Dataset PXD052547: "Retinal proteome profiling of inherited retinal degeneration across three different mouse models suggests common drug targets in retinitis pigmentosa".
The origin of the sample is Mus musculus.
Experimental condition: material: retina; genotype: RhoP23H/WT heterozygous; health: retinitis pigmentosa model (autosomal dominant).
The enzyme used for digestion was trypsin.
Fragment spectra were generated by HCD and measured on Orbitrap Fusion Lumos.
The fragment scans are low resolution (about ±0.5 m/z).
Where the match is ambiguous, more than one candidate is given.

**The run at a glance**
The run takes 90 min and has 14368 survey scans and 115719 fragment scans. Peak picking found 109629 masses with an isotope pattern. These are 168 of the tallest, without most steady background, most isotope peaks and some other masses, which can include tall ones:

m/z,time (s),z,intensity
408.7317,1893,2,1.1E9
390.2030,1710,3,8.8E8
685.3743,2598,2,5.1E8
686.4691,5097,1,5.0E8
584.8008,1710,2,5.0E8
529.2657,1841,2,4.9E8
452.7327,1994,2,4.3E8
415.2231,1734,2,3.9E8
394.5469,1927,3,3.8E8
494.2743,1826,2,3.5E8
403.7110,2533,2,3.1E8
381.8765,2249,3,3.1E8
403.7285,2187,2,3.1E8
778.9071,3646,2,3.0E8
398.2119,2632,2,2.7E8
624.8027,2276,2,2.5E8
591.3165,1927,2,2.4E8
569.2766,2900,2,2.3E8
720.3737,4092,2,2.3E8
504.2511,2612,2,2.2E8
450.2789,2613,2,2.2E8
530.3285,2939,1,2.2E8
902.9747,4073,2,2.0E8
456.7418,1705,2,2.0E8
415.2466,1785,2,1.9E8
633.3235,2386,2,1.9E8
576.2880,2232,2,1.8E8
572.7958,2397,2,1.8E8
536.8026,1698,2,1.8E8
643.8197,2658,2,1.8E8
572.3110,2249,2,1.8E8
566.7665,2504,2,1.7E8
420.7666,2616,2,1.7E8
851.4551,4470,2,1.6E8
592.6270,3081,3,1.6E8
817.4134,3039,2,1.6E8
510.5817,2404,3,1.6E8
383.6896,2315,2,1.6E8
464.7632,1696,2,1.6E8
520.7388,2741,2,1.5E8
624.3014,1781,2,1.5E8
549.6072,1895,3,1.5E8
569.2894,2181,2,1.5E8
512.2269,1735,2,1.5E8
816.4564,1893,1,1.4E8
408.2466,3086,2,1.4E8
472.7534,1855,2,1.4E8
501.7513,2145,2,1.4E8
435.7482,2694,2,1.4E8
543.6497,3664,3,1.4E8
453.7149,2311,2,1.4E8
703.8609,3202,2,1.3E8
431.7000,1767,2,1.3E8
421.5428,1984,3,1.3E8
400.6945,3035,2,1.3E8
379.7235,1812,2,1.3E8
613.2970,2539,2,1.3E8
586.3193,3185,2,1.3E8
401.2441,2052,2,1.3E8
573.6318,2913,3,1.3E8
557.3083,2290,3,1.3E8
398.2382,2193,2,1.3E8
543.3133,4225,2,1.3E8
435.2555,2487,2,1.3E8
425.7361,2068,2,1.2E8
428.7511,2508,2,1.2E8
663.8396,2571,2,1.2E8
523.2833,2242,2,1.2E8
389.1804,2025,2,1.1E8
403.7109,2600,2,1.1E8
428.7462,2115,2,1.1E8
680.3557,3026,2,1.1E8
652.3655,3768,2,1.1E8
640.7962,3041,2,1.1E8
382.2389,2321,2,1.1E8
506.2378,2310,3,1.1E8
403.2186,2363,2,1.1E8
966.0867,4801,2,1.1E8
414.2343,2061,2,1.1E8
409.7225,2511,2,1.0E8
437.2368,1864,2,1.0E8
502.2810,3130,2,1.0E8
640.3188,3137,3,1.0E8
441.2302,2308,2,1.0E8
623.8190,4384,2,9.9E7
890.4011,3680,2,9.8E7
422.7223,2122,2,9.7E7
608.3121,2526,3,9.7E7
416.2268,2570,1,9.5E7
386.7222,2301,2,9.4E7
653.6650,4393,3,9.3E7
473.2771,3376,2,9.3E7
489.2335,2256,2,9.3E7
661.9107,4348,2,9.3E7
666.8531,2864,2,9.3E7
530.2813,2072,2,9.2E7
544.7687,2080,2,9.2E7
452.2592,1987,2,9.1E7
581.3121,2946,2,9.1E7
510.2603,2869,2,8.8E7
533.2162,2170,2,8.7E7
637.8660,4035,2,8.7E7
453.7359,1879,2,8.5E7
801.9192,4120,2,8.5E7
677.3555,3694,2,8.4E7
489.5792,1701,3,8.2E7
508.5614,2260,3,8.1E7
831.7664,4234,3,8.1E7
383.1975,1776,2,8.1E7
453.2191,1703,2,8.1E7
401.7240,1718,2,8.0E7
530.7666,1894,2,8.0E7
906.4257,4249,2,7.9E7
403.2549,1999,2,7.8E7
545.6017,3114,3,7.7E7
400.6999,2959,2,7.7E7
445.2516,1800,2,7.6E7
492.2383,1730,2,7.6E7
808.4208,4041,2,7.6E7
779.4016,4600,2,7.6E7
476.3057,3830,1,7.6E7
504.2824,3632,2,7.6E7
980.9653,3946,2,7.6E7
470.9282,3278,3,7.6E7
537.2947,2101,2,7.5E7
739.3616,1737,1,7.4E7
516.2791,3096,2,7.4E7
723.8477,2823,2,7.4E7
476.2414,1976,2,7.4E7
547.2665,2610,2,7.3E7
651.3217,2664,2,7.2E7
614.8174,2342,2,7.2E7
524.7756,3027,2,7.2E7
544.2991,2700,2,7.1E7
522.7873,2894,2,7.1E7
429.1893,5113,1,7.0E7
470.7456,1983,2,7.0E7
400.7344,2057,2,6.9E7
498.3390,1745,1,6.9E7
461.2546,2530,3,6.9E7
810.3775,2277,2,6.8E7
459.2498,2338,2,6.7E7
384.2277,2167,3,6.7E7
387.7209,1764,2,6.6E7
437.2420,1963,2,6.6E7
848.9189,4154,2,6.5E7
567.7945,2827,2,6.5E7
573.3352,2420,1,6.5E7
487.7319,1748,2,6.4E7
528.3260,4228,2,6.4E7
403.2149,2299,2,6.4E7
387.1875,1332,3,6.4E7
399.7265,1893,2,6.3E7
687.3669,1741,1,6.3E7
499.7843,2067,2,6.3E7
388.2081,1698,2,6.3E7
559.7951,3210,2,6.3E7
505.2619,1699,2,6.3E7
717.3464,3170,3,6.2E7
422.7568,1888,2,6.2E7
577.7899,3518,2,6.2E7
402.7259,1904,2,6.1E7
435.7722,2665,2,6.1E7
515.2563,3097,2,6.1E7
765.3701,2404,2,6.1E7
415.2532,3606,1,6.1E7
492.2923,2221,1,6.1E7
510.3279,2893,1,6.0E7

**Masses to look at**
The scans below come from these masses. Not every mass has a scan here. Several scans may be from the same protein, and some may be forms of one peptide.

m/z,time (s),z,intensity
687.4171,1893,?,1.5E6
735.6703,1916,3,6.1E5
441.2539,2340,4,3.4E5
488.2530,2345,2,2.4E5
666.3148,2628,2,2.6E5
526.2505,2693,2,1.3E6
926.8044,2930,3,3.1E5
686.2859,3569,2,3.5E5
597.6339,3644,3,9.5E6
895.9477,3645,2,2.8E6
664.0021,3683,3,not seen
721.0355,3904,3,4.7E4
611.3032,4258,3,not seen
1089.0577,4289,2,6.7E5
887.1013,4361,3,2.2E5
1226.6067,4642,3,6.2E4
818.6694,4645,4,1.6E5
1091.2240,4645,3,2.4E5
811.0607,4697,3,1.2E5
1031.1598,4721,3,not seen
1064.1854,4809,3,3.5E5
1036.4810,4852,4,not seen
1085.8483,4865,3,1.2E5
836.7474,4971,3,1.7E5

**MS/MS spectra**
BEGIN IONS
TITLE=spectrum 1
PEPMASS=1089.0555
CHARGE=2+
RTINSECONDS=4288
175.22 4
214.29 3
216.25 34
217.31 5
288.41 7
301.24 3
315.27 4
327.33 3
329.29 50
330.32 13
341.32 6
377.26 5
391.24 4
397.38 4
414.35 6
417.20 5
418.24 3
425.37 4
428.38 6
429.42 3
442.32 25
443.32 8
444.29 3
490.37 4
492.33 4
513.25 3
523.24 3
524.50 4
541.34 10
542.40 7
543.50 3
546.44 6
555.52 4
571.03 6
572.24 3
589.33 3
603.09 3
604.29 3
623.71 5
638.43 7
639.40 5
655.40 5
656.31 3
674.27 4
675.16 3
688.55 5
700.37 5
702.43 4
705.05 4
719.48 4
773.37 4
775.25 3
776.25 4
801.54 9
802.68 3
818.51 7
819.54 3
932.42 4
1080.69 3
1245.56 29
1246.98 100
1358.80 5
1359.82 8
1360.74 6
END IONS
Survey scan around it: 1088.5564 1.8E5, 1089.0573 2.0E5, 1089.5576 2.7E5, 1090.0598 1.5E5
Assignment: TNLIVNYLPQNMTQEELR with an M+1 precursor (low) or TNLIVN[Deamidated]YLPQNMTQEELR (very low)
Source protein: ELAV-like protein 1 (Elavl1, P70372), if the peptide is right
Peak identities (best match): b3 (329.29); b2 (216.25); y10 (1245.56); b4 (442.32); b5 (541.34); b7-NH3 (801.54); b4 isotope (443.32); y2 (288.41); b6-NH3 (638.43); y4 (546.44); a4 (414.35); y11 (1358.80); b6 (655.40); y3 (417.20); b4-NH3 (425.37); b5-NH3 (524.50); y1 (175.22); y5 (674.27); b7-NH3 isotope (802.68); a3 (301.24)

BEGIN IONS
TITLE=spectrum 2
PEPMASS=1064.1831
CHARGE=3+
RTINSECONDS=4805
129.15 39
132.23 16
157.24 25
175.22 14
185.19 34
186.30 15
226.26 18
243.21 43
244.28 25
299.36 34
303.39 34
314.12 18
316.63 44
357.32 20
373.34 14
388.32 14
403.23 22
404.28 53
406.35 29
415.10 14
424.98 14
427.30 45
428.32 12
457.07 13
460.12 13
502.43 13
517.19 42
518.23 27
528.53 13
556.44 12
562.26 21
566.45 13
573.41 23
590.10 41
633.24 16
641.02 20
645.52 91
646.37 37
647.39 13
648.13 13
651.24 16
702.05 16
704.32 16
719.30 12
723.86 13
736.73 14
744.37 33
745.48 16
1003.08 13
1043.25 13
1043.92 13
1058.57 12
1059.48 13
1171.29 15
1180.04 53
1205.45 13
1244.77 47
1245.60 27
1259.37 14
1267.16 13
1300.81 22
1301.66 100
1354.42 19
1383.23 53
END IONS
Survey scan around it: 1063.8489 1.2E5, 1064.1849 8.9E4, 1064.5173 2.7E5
Assignment: LANQYLEC[Carbamidomethyl]LVLDKFESYDDEVQ[Deamidated]LTQR (high)
Source protein: Retinal-specific phospholipid-transporting ATPase ABCA4 (Abca4, O35600)
Peak identities: y19^2+ (1180.04); y3 (404.28); y20^2+ (1244.77); b4 (427.30); y4 (517.19); b5 (590.10); y2 (303.39); b3 (299.36); b2 (185.19); a2 or y1-H2O (157.24); b5-NH3 (573.41); y11 (1354.42); y19-H2O^2+ (1171.29); y1 (175.22); y6^2+ (373.34); y17^2+ or b17^2+ (1043.92); y24^3+ (1003.08); parent-H2O^3+ (1058.57); b4 isotope (428.32)

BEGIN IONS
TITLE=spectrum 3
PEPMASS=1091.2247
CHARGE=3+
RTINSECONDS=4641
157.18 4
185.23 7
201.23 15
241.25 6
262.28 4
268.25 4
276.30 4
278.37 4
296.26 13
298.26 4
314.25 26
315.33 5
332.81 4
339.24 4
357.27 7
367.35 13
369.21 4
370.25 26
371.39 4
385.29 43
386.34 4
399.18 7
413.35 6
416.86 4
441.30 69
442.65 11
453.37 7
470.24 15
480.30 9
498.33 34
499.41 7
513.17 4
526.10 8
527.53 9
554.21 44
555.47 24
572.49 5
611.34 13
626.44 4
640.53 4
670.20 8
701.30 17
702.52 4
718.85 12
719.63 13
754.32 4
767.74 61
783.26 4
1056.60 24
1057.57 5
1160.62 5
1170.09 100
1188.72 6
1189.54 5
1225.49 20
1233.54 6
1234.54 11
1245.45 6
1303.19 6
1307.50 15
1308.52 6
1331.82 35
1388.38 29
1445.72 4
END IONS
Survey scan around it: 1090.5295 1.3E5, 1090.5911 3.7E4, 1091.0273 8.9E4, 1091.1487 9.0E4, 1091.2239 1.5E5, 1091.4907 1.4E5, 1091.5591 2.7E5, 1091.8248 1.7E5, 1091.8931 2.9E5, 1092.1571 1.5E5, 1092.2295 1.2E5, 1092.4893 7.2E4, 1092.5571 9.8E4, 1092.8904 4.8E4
Assignment: EALAIIGDINTATVSTPAPPPVDDSWLQHSR (very high)
Source protein: Dynamin-3 (Dnm3, Q8BZ98)
Peak identities: y13^2+ (767.74); b4 (385.29); b5 (498.33); b3 (314.25); y10-NH3 (1225.49); a5 (470.24); b2 (201.23); b6 (611.34); b3-H2O (296.26); b4-H2O (367.35); y12^2+ (718.85); y4 (527.53); b5-H2O (480.30); y3 (399.18); b5 isotope (499.41); a4 (357.27); y22^2+ (1188.72); y23^2+ (1245.45); y9^2+ (572.49); y1-H2O (157.18); b4 isotope (386.34); y2 (262.28)

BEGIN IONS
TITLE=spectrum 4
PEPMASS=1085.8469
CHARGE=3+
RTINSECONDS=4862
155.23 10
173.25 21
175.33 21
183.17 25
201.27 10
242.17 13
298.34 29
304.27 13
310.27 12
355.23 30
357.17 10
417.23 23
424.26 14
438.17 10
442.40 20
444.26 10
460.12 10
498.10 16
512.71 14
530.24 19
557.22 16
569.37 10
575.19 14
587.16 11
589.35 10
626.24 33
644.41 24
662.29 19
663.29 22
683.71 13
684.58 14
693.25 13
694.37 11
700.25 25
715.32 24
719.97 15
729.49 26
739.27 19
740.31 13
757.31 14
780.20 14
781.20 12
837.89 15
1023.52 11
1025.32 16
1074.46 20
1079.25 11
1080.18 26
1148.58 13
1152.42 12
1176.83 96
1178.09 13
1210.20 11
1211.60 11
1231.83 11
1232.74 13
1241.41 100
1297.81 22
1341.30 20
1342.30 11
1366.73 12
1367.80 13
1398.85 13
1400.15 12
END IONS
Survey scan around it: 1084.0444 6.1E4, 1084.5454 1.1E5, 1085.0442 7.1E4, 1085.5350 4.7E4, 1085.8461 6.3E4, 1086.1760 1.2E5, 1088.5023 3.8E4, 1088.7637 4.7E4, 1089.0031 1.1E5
Assignment: no peptide assigned

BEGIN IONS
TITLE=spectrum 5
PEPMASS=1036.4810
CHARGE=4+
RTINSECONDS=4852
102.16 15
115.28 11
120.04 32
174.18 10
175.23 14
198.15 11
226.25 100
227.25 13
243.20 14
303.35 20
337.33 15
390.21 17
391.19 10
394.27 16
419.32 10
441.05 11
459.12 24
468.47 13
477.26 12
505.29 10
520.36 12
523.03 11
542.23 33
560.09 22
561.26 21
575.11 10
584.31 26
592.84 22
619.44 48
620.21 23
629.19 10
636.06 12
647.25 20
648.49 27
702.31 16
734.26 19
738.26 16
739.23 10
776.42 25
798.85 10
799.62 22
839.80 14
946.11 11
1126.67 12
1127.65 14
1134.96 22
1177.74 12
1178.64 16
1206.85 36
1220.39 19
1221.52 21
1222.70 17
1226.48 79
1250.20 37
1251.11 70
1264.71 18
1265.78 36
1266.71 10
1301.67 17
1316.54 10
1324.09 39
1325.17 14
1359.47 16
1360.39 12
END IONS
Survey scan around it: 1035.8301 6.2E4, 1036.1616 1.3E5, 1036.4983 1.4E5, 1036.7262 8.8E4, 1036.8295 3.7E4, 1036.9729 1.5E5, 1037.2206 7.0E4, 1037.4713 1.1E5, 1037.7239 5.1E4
Assignment: [Acetyl]-AEPQPASSGLTDETAFSC[Carbamidomethyl]C[Carbamidomethyl]SDPDPSTKDFLLQQTMLR (high)
Source protein: Lactoylglutathione lyase (Glo1, Q9CPU0)
Peak identities: y22^2+ (1324.09); y21^2+ (1250.20); y20^2+ (1206.85); imm F (120.04); y5 (648.49); y6 (776.42); y10 (1264.71); y23^2+ (1359.47); b21^2+ (1127.65); b2 (243.20); y1 (175.23); y4 (520.36); y19^2+ (1126.67); b25-H2O^2+ (1316.54); y3 (419.32)

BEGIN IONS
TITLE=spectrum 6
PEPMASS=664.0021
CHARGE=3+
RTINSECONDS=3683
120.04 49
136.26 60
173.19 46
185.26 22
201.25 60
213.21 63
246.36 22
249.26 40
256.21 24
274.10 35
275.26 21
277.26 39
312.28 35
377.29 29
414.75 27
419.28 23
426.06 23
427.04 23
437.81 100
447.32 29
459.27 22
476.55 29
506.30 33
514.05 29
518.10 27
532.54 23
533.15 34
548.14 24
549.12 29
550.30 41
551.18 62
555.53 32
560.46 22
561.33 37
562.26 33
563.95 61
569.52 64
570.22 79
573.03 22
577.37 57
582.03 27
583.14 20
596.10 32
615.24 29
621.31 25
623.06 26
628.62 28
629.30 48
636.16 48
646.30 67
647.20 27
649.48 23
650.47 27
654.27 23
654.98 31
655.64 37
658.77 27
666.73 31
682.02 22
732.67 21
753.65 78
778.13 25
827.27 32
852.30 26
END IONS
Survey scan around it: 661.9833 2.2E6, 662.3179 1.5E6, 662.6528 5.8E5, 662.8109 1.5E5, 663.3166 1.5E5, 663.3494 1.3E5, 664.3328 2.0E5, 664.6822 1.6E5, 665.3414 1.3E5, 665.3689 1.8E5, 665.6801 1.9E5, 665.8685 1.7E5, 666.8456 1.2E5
Assignment: GFGHIGIAVPDVYSAC[Carbamidomethyl]K[Carbamyl]R (high)
Source protein: Lactoylglutathione lyase (Glo1, Q9CPU0)
Peak identities: y9^2+ (570.22); b8 (753.65); b6 (569.52); imm Y (136.26); y4 (577.37); imm F (120.04); b11^2+ (533.15); y3 (506.30); y6 (827.27); y11^2+ (654.98); b8^2+ (377.29); b9^2+ (427.04); y4-NH3 (560.46)

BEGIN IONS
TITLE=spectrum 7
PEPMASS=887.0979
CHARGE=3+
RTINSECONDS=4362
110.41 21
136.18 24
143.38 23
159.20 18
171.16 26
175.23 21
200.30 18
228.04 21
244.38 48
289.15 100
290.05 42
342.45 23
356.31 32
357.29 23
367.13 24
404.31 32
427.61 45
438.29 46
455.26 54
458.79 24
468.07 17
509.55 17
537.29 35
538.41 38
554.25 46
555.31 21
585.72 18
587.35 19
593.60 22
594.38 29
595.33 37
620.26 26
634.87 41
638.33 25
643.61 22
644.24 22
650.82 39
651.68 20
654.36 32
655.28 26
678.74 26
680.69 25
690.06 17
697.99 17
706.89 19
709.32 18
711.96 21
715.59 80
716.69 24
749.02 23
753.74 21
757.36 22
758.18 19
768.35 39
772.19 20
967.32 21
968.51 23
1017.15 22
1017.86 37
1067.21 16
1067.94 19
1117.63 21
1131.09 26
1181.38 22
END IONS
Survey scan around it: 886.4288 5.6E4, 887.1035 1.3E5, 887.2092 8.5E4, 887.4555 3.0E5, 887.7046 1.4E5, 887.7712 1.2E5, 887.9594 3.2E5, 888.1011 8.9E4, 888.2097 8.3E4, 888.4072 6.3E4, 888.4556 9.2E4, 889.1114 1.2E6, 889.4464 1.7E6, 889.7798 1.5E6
Assignment: GIIQHAPNLENIELYWNSYN[Deamidated]NR (moderate) or GIIQHAPNLENIELYWNSYNN[Deamidated]R (very low)
Source protein: Protein NDRG2 (Ndrg2, Q9QYG0)
Peak identities (best match): y2 (289.15); b13^2+ (715.59); b12^2+ (650.82); y6 (768.35); b10^2+ (537.29); y5 (654.36); y3 (404.31); b11^2+ (594.38); b6 (620.26); b2 (171.16); imm Y (136.18); y1 (175.23); y8 (1117.63); b14^2+ (772.19); imm W (159.20)

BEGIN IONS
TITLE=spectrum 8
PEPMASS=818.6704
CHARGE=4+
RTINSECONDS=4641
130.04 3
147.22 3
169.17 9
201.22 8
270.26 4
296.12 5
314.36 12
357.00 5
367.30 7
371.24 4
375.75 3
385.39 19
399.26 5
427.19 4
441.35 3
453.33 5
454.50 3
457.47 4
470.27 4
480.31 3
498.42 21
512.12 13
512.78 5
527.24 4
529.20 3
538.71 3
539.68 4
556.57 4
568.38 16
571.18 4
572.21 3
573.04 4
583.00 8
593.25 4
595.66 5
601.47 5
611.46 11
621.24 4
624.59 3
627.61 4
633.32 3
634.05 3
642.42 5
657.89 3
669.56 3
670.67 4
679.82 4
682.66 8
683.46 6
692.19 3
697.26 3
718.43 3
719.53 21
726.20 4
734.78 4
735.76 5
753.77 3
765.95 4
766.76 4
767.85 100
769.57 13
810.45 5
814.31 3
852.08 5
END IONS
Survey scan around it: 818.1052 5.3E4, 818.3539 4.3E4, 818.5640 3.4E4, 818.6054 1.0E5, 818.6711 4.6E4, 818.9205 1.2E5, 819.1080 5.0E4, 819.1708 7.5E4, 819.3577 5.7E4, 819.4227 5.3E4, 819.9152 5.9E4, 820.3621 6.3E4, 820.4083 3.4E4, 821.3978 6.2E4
The same neutral mass as scan 3, in a different charge state and at about the same time. The peaks in common include scan 3's b2, b3, b4, b5, b6, y3 and y13^2+.
Assignment: EALAIIGDINTATVSTPAPPPVDDSWLQHSR (very high)
Source protein: Dynamin-3 (Dnm3, Q8BZ98)
Peak identities: y13^2+ (767.85); b5 (498.42); b4 (385.39); y15^3+ (568.38); b3 (314.36); b6 (611.46); b2 (201.22); b4-H2O (367.30); y3 (399.26)

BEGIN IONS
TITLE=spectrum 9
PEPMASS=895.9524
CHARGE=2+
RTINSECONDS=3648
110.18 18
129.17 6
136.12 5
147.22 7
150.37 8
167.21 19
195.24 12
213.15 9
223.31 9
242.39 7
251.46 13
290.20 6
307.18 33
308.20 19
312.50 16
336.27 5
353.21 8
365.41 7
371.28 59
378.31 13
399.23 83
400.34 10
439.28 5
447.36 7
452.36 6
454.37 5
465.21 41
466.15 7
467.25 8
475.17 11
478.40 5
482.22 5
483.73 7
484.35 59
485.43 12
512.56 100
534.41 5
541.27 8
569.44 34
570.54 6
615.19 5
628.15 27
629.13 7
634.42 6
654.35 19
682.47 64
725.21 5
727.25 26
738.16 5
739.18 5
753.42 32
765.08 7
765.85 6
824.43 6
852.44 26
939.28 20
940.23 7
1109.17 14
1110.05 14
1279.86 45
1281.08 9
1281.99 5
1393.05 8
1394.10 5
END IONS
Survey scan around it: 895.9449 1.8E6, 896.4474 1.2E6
Compared with scan 6, the neutral mass is about 199.09 Da lighter. The peaks in common include scan 6's b6 and b8. Shifted by that mass: that scan's y3 to 307.18 (y2 here), y4 to 378.31 (y3 here), y6 to 628.15 (y5 here).
Assignment: GFGHIGIAVPDVYSAC[Carbamidomethyl]K (very high)
Source protein: Lactoylglutathione lyase (Glo1, Q9CPU0)
Peak identities: b5 (512.56); b4 (399.23); b7 (682.47); a5 (484.35); a4 (371.28); y12 (1279.86); y4 (465.21); b6 (569.44); y2 (307.18); b8 (753.42); y5 (628.15); y6 (727.25); b9 (852.44); y8 (939.28); a7 (654.35); imm H (110.18); y3 (378.31); b4 isotope (400.34); a6 (541.27); y4 isotope (466.15); y5 isotope (629.13); y1 (147.22); y4-H2O (447.36); y8 isotope (940.23); y2-NH3 (290.20); b6 isotope (570.54); y1-H2O (129.17); imm Y (136.12)

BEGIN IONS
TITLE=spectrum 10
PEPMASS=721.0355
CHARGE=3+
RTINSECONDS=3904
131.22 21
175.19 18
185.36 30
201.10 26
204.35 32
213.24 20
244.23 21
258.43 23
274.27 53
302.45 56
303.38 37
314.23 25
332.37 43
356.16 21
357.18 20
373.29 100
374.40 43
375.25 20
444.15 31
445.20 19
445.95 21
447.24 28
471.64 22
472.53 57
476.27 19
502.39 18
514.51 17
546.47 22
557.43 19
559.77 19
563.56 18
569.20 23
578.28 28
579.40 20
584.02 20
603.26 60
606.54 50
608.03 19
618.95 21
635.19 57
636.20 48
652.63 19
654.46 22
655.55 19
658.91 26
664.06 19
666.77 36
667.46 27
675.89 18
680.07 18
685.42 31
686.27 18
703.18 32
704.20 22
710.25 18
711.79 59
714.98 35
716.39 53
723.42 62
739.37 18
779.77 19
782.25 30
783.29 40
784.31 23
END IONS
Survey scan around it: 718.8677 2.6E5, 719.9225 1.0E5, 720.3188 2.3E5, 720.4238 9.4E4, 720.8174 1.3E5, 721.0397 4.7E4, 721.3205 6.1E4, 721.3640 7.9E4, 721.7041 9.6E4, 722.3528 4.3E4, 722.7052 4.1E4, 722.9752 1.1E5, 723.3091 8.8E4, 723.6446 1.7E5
Assignment: LC[Carbamidomethyl]VGVRPGEC[Carbamidomethyl]FGLLGVN[Deamidated]GAGK (high)
Source protein: Retinal-specific phospholipid-transporting ATPase ABCA4 (Abca4, O35600)
Peak identities: b3 (373.29); b13^2+ (723.42); y7 (603.26); y7^2+ (302.45); y8 (716.39); b2 (274.27); y4 (332.37); b12^2+ (666.77); y2 (204.35); b6 (685.42); y10^2+ (444.15); y5 (447.24); y4-H2O (314.23); y6 (546.47); b6 isotope (686.27)

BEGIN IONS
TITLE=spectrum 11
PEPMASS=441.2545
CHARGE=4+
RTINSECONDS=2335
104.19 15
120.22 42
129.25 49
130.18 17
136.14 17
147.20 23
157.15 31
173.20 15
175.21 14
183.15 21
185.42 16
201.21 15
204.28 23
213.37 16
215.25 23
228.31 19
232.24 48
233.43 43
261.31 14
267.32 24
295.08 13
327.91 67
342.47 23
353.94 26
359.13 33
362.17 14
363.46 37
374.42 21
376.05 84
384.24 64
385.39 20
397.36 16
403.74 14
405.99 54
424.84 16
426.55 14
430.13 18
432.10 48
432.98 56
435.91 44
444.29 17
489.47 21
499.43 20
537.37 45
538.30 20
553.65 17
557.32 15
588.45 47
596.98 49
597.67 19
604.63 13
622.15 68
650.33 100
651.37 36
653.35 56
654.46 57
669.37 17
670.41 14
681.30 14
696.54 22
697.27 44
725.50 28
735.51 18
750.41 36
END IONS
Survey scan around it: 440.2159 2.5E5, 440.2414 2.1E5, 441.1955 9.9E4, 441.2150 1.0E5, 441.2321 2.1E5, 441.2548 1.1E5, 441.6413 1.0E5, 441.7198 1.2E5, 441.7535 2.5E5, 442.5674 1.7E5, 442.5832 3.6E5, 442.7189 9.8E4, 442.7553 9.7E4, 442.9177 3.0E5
Assignment: GKGVLLSADGPHRN[Deamidated]VLK (low) or GKGVLLSADGPHR[Deamidated]NVLK (very low)
Source protein: Ethanolamine-phosphate phospho-lyase (Etnppl, Q8BWU8), if the peptide is right
Peak identities (best match): y12^2+ (654.46); y7^2+ (432.98); y3 (359.13); y1 (147.20); a3 (215.25); y11^2+ (597.67); b5^2+ (228.31)

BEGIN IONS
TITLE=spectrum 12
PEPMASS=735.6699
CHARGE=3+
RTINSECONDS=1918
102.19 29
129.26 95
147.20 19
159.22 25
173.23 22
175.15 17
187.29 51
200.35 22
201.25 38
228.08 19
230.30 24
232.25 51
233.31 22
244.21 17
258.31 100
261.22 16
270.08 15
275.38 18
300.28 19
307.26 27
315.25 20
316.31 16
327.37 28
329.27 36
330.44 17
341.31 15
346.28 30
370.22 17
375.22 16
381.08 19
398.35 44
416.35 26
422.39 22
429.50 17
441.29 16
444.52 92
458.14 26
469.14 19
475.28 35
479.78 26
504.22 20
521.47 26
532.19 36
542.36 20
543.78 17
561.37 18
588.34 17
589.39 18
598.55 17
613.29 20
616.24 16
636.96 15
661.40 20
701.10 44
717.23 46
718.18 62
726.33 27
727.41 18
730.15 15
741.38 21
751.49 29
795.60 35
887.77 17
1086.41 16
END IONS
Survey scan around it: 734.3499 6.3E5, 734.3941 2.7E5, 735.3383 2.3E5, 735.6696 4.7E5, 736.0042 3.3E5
Assignment: AGEASAESTGAADGAAPEEGEAKK with an M+1 precursor (high)
Source protein: Brain acid soluble protein 1 (Basp1, Q91XV3)
Peak identities: b3 (258.31); b2 or y1-H2O (129.26); y8^2+ (444.52); y15^2+ (701.10); b5-H2O (398.35); y5 (532.19); b4 (329.27); y4 (475.28); y3 (346.28); y16^2+ (751.49); b5 (416.35); a3 (230.30); y6 (661.40); y1 (147.20); y2 (275.38); b14^2+ or a7 (588.34); b7 (616.24); y13^2+ (636.96)

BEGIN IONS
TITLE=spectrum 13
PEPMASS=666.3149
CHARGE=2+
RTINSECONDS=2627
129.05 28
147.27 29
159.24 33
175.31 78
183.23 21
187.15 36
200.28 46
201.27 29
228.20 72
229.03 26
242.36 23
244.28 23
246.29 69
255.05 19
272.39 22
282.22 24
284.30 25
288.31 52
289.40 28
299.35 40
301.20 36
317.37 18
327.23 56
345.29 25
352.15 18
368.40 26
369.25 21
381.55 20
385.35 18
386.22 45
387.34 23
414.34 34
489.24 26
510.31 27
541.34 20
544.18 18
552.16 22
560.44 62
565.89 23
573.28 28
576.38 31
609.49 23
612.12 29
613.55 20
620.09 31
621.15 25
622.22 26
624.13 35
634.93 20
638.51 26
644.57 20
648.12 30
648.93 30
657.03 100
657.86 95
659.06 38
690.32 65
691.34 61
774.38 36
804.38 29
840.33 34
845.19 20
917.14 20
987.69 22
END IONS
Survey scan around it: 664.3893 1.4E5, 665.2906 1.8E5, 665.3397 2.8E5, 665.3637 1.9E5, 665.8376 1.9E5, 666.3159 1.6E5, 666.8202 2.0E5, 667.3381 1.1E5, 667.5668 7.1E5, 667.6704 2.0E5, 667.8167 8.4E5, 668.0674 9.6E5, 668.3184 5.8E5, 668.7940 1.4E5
Assignment: SGTVFSENTAYR (very high)
Source protein: Ethanolamine-phosphate phospho-lyase (Etnppl, Q8BWU8)
Peak identities: parent-H2O^2+ (657.03); y1 (175.31); b3-H2O (228.20); b3 (246.29); b7-H2O (690.32); b4-H2O (327.23); y5 (624.13); y7 (840.33); b8-H2O (804.38); y4 (510.31); b4 (345.29); y8 (987.69); a4 (317.37)

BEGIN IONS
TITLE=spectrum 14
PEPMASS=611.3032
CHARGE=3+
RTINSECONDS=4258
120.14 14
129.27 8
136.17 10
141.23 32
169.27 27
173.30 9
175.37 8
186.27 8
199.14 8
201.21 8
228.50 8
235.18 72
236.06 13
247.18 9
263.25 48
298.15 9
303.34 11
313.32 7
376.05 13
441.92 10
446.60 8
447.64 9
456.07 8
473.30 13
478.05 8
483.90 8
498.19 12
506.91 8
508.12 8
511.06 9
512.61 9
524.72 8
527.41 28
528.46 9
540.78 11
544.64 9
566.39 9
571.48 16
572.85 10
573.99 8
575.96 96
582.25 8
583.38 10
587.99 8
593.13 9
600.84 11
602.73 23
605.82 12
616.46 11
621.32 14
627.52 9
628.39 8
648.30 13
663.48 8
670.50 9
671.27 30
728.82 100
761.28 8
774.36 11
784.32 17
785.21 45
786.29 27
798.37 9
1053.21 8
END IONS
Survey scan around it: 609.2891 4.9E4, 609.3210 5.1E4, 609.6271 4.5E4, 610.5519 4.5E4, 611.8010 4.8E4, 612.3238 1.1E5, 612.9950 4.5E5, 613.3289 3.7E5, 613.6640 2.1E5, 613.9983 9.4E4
Assignment: DFIDSLGLLHEQN[Deamidated]MAK (very low) or DFIDSLGLLHEQ[Deamidated]NMAK (very low)
Source protein: Eukaryotic translation initiation factor 3 subunit M (Eif3m, Q99JX4), if the peptide is right
Peak identities (best match): y13^2+ (728.82); a2 (235.18); b2 (263.25); y14^2+ (785.21); y12^2+ (671.27); y10^2+ (571.48); imm F (120.14); b3 (376.05); y2-NH3 (201.21); y3^2+ (175.37)

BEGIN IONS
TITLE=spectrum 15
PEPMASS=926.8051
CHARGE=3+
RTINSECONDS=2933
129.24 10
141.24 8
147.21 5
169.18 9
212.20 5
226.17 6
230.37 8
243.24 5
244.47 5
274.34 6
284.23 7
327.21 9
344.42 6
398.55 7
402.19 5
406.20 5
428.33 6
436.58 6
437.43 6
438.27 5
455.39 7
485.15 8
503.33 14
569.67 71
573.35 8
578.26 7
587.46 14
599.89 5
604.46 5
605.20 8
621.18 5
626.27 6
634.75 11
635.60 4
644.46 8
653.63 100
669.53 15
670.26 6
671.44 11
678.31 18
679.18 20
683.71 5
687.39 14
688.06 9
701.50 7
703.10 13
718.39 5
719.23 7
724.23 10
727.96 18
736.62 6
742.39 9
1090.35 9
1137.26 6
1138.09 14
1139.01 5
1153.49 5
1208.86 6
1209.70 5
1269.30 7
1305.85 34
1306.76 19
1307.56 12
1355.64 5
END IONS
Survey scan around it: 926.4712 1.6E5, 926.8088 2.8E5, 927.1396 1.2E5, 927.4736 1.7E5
Assignment: TKGDTPASAAGDTLSVPAPAVQHEDTIK with an M+1 precursor (high)
Source protein: a variant or close relative of MICOS complex subunit Mic60 (Immt, Q8CAQ8)
Peak identities: y12^2+ (653.63); y16^3+ or y10^2+ (569.67); y12 (1305.85); y12 isotope (1306.76); b15-H2O^2+ (678.31); b16-H2O^2+ (727.96); b13^2+ or y5-H2O (587.46); b15^2+ (687.39); b5 (503.33); y23^2+ (1138.09); y13^2+ or y21^3+ (703.10); b7 (671.44); b14-H2O^2+ (634.75); y1-H2O (129.24); y6 (742.39); y5 or y11^2+ (605.20); b2 (230.37); y11 (1208.86); b2-H2O (212.20); b15-H2O (1355.64); y1 (147.21); b4 (402.19)

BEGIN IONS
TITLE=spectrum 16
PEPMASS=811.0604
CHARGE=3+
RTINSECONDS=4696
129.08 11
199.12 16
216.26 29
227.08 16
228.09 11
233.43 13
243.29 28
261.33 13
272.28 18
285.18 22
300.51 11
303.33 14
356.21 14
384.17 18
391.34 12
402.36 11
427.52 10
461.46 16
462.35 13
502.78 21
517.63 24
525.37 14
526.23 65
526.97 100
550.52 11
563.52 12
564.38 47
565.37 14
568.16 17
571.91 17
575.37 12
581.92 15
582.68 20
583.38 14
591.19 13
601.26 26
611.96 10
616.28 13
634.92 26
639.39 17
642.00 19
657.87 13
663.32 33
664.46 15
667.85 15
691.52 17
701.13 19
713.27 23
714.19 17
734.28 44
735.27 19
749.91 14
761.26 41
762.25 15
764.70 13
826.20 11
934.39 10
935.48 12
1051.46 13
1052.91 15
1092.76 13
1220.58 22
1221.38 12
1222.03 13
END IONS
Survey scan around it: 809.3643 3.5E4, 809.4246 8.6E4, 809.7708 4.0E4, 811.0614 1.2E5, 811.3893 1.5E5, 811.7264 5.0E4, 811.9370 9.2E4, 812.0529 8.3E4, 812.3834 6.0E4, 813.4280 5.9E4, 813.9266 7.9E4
Assignment: IFPEQARNPTDENDLEMQKR (very high)
Source protein: Isoform 4 of Centrosomal protein of 295 kDa (Cep295, Q8BQ48-4)
Peak identities: y3^2+ (216.26); y2-H2O (285.18); y5 or b12-NH3^2+ (691.52); y10^2+ (639.39); y9^2+ (581.92); y2 (303.33); b2 (261.33); b16^2+ (935.48)

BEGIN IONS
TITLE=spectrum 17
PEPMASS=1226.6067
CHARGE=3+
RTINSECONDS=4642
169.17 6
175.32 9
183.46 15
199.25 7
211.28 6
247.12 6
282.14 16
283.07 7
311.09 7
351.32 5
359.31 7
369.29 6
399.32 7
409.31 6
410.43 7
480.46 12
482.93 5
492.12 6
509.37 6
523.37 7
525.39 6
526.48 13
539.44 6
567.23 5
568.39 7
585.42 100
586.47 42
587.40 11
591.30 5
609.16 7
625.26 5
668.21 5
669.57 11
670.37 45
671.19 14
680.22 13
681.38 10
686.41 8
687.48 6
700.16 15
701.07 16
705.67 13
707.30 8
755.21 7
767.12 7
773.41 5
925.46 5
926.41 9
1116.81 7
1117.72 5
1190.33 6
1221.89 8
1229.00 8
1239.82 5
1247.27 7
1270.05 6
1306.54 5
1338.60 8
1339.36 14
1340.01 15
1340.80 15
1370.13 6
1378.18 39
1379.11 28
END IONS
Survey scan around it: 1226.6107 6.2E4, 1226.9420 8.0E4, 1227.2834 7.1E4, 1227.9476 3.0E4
Assignment: AEPTPLASSAPPAGSLYSSPVNSSAPLAEDIDPELAR (high)
Source protein: Hepatocyte growth factor-regulated tyrosine kinase substrate (Hgs, Q99LI8)
Peak identities: y5 (585.42); y5 isotope (586.47); y6 (700.16); b7 (680.22); y13^2+ (705.67); y1 (175.32); y12 (1338.60); y3 (359.31); b4 (399.32); b6 (609.16); y5-H2O (567.23); b6-H2O (591.30); b10 (925.46)

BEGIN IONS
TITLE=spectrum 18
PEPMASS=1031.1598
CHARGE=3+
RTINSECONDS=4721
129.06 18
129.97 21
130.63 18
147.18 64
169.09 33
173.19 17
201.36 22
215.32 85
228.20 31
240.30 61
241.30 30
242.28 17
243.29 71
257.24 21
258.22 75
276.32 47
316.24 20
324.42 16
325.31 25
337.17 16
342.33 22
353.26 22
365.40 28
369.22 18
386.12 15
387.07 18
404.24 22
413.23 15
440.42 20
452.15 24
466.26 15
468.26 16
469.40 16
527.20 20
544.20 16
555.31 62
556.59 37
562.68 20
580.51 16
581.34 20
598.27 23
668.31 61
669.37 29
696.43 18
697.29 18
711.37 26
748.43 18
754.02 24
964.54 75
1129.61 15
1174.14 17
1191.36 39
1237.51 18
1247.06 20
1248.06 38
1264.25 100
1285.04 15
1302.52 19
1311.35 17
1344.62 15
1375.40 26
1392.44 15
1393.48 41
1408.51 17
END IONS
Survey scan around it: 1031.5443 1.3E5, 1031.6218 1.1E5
Assignment: EIVQQLIDEYHAATR[Deamidated]PDYISWGTQEQ (very low) or EIVQQLIDEYHAATRPDYISWGTQEQ with an M+1 precursor (very low)
Source protein: Tubulin gamma-1 chain (Tubg1, P83887), if the peptide is right
Peak identities (best match): a2 (215.32); b2 (243.29); y1 (147.18); y2 (276.32); y20^2+ (1191.36); y21^2+ (1248.06); b6 (711.37); b5 (598.27); b3 (342.33); y3 (404.24); b5-NH3 (581.34); y6 (748.43); y1-H2O (129.06); b5-H2O (580.51); b3-H2O (324.42); b23^2+ (1344.62)

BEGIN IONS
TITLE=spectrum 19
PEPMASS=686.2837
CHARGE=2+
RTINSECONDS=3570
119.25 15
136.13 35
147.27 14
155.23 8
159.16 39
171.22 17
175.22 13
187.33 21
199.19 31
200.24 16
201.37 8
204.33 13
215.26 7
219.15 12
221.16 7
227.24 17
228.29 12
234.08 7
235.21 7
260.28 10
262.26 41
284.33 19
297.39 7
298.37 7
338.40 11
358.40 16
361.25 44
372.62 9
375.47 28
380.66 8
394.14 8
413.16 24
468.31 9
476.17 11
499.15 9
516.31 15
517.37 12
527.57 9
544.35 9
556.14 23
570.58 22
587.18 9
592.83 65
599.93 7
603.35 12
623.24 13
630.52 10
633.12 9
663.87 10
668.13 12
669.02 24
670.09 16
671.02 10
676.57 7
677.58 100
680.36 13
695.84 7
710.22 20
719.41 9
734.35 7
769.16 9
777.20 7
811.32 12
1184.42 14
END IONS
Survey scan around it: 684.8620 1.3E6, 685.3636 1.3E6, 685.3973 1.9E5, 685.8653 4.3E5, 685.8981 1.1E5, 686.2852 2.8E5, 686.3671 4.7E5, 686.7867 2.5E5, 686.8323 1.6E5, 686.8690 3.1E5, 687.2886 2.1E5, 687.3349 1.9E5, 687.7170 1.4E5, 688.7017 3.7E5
Assignment: QADDMTSFDWR (very high)
Source protein: Retinal-specific phospholipid-transporting ATPase ABCA4 (Abca4, O35600)
Peak identities: parent-H2O^2+ (677.58); y2 (361.25); imm W (159.16); b4-NH3 (413.16); y5 (710.22); y1 (175.22); y4 (623.24); y6 (811.32); y3 (476.17); b5-NH3 (544.35); b3-H2O (297.39)

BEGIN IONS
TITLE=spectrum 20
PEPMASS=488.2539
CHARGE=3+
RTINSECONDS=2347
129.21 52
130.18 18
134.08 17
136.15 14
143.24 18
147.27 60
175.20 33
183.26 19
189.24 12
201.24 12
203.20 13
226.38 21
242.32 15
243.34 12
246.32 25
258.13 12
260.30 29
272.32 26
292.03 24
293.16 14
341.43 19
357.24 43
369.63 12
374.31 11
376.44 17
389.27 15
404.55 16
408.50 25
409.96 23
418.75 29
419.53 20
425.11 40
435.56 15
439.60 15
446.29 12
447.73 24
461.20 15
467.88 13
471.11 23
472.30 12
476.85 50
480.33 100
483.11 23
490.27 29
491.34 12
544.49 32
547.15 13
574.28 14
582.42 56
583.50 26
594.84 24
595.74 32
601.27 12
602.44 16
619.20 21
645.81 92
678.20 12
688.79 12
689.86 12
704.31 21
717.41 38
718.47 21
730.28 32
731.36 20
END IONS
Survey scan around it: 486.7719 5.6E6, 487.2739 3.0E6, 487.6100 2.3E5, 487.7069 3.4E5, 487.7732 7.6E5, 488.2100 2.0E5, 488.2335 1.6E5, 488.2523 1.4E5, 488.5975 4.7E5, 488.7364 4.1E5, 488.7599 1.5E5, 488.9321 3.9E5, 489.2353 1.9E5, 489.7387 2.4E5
Assignment: unidentified

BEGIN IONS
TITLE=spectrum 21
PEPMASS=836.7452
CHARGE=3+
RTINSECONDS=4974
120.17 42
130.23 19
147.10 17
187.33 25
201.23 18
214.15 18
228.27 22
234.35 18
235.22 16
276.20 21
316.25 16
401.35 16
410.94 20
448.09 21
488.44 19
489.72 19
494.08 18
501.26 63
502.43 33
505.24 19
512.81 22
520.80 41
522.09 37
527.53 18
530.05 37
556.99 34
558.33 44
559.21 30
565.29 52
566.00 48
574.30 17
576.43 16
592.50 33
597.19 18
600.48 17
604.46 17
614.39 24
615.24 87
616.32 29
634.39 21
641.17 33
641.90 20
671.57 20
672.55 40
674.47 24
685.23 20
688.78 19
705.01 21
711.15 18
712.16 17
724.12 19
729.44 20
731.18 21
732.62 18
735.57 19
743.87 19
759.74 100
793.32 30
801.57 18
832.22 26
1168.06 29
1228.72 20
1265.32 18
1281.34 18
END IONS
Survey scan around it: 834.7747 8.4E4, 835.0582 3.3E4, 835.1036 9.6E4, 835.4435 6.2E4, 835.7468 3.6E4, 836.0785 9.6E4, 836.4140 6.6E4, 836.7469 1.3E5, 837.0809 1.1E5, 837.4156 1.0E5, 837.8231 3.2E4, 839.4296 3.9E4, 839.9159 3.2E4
Assignment: QLGEEGITTEAVLNFFSNGPQEK (high)
Source protein: Retinal-specific phospholipid-transporting ATPase ABCA4 (Abca4, O35600)
Peak identities: b12^2+ (615.24); y4 (501.26); b11^2+ (565.29); y5 (558.33); imm F (120.17); y6 (672.55); b10^2+ (530.05); y11^2+ (641.17); b6 (614.39); y2 (276.20); b12 (1228.72); b13^2+ (671.57); y9^2+ (527.53); a2 (214.15); y1 (147.10)

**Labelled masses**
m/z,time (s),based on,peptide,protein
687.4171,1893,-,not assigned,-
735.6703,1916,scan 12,AGEASAESTGAADGAAPEEGEAKK with an M+1 precursor,Basp1
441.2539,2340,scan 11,GKGVLLSADGPHRN[Deamidated]VLK (only a guess),"Etnppl, if the peptide is right"
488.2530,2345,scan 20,not assigned,-
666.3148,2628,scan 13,SGTVFSENTAYR,Etnppl
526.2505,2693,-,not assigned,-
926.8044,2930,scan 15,TKGDTPASAAGDTLSVPAPAVQHEDTIK with an M+1 precursor,a variant or close relative of Immt
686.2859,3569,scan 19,QADDMTSFDWR,Abca4
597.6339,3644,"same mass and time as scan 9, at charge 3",GFGHIGIAVPDVYSAC[Carbamidomethyl]K,Glo1
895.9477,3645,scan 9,GFGHIGIAVPDVYSAC[Carbamidomethyl]K,Glo1
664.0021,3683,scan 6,GFGHIGIAVPDVYSAC[Carbamidomethyl]K[Carbamyl]R,Glo1
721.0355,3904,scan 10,LC[Carbamidomethyl]VGVRPGEC[Carbamidomethyl]FGLLGVN[Deamidated]GAGK,Abca4
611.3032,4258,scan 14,DFIDSLGLLHEQN[Deamidated]MAK (only a guess),"Eif3m, if the peptide is right"
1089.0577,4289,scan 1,TNLIVNYLPQNMTQEELR with an M+1 precursor (uncertain),"Elavl1, if the peptide is right"
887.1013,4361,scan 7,GIIQHAPNLENIELYWNSYN[Deamidated]NR (site uncertain),Ndrg2
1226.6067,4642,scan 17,AEPTPLASSAPPAGSLYSSPVNSSAPLAEDIDPELAR,Hgs
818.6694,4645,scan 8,EALAIIGDINTATVSTPAPPPVDDSWLQHSR,Dnm3
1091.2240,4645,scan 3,EALAIIGDINTATVSTPAPPPVDDSWLQHSR,Dnm3
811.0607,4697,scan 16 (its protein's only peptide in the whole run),IFPEQARNPTDENDLEMQKR,Cep295 (rests on one peptide)
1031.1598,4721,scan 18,EIVQQLIDEYHAATR[Deamidated]PDYISWGTQEQ (only a guess),"Tubg1, if the peptide is right"
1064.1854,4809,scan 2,LANQYLEC[Carbamidomethyl]LVLDKFESYDDEVQ[Deamidated]LTQR,Abca4
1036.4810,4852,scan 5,[Acetyl]-AEPQPASSGLTDETAFSC[Carbamidomethyl]C[Carbamidomethyl]SDPDPSTKDFLLQQTMLR,Glo1
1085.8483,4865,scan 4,not assigned,-
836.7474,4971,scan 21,QLGEEGITTEAVLNFFSNGPQEK,Abca4

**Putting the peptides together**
- Scans 2, 10, 19 and 21: 4 peptides of Retinal-specific phospholipid-transporting ATPase ABCA4 (Abca4, O35600). These scans cover residues 467-500, 512-537 and 1957-1977 of its 2310 residues.
- Scans 5, 6 and 9: 3 peptides of Lactoylglutathione lyase (Glo1, Q9CPU0). These scans cover residues 2-38 and 124-141 of its 184 residues.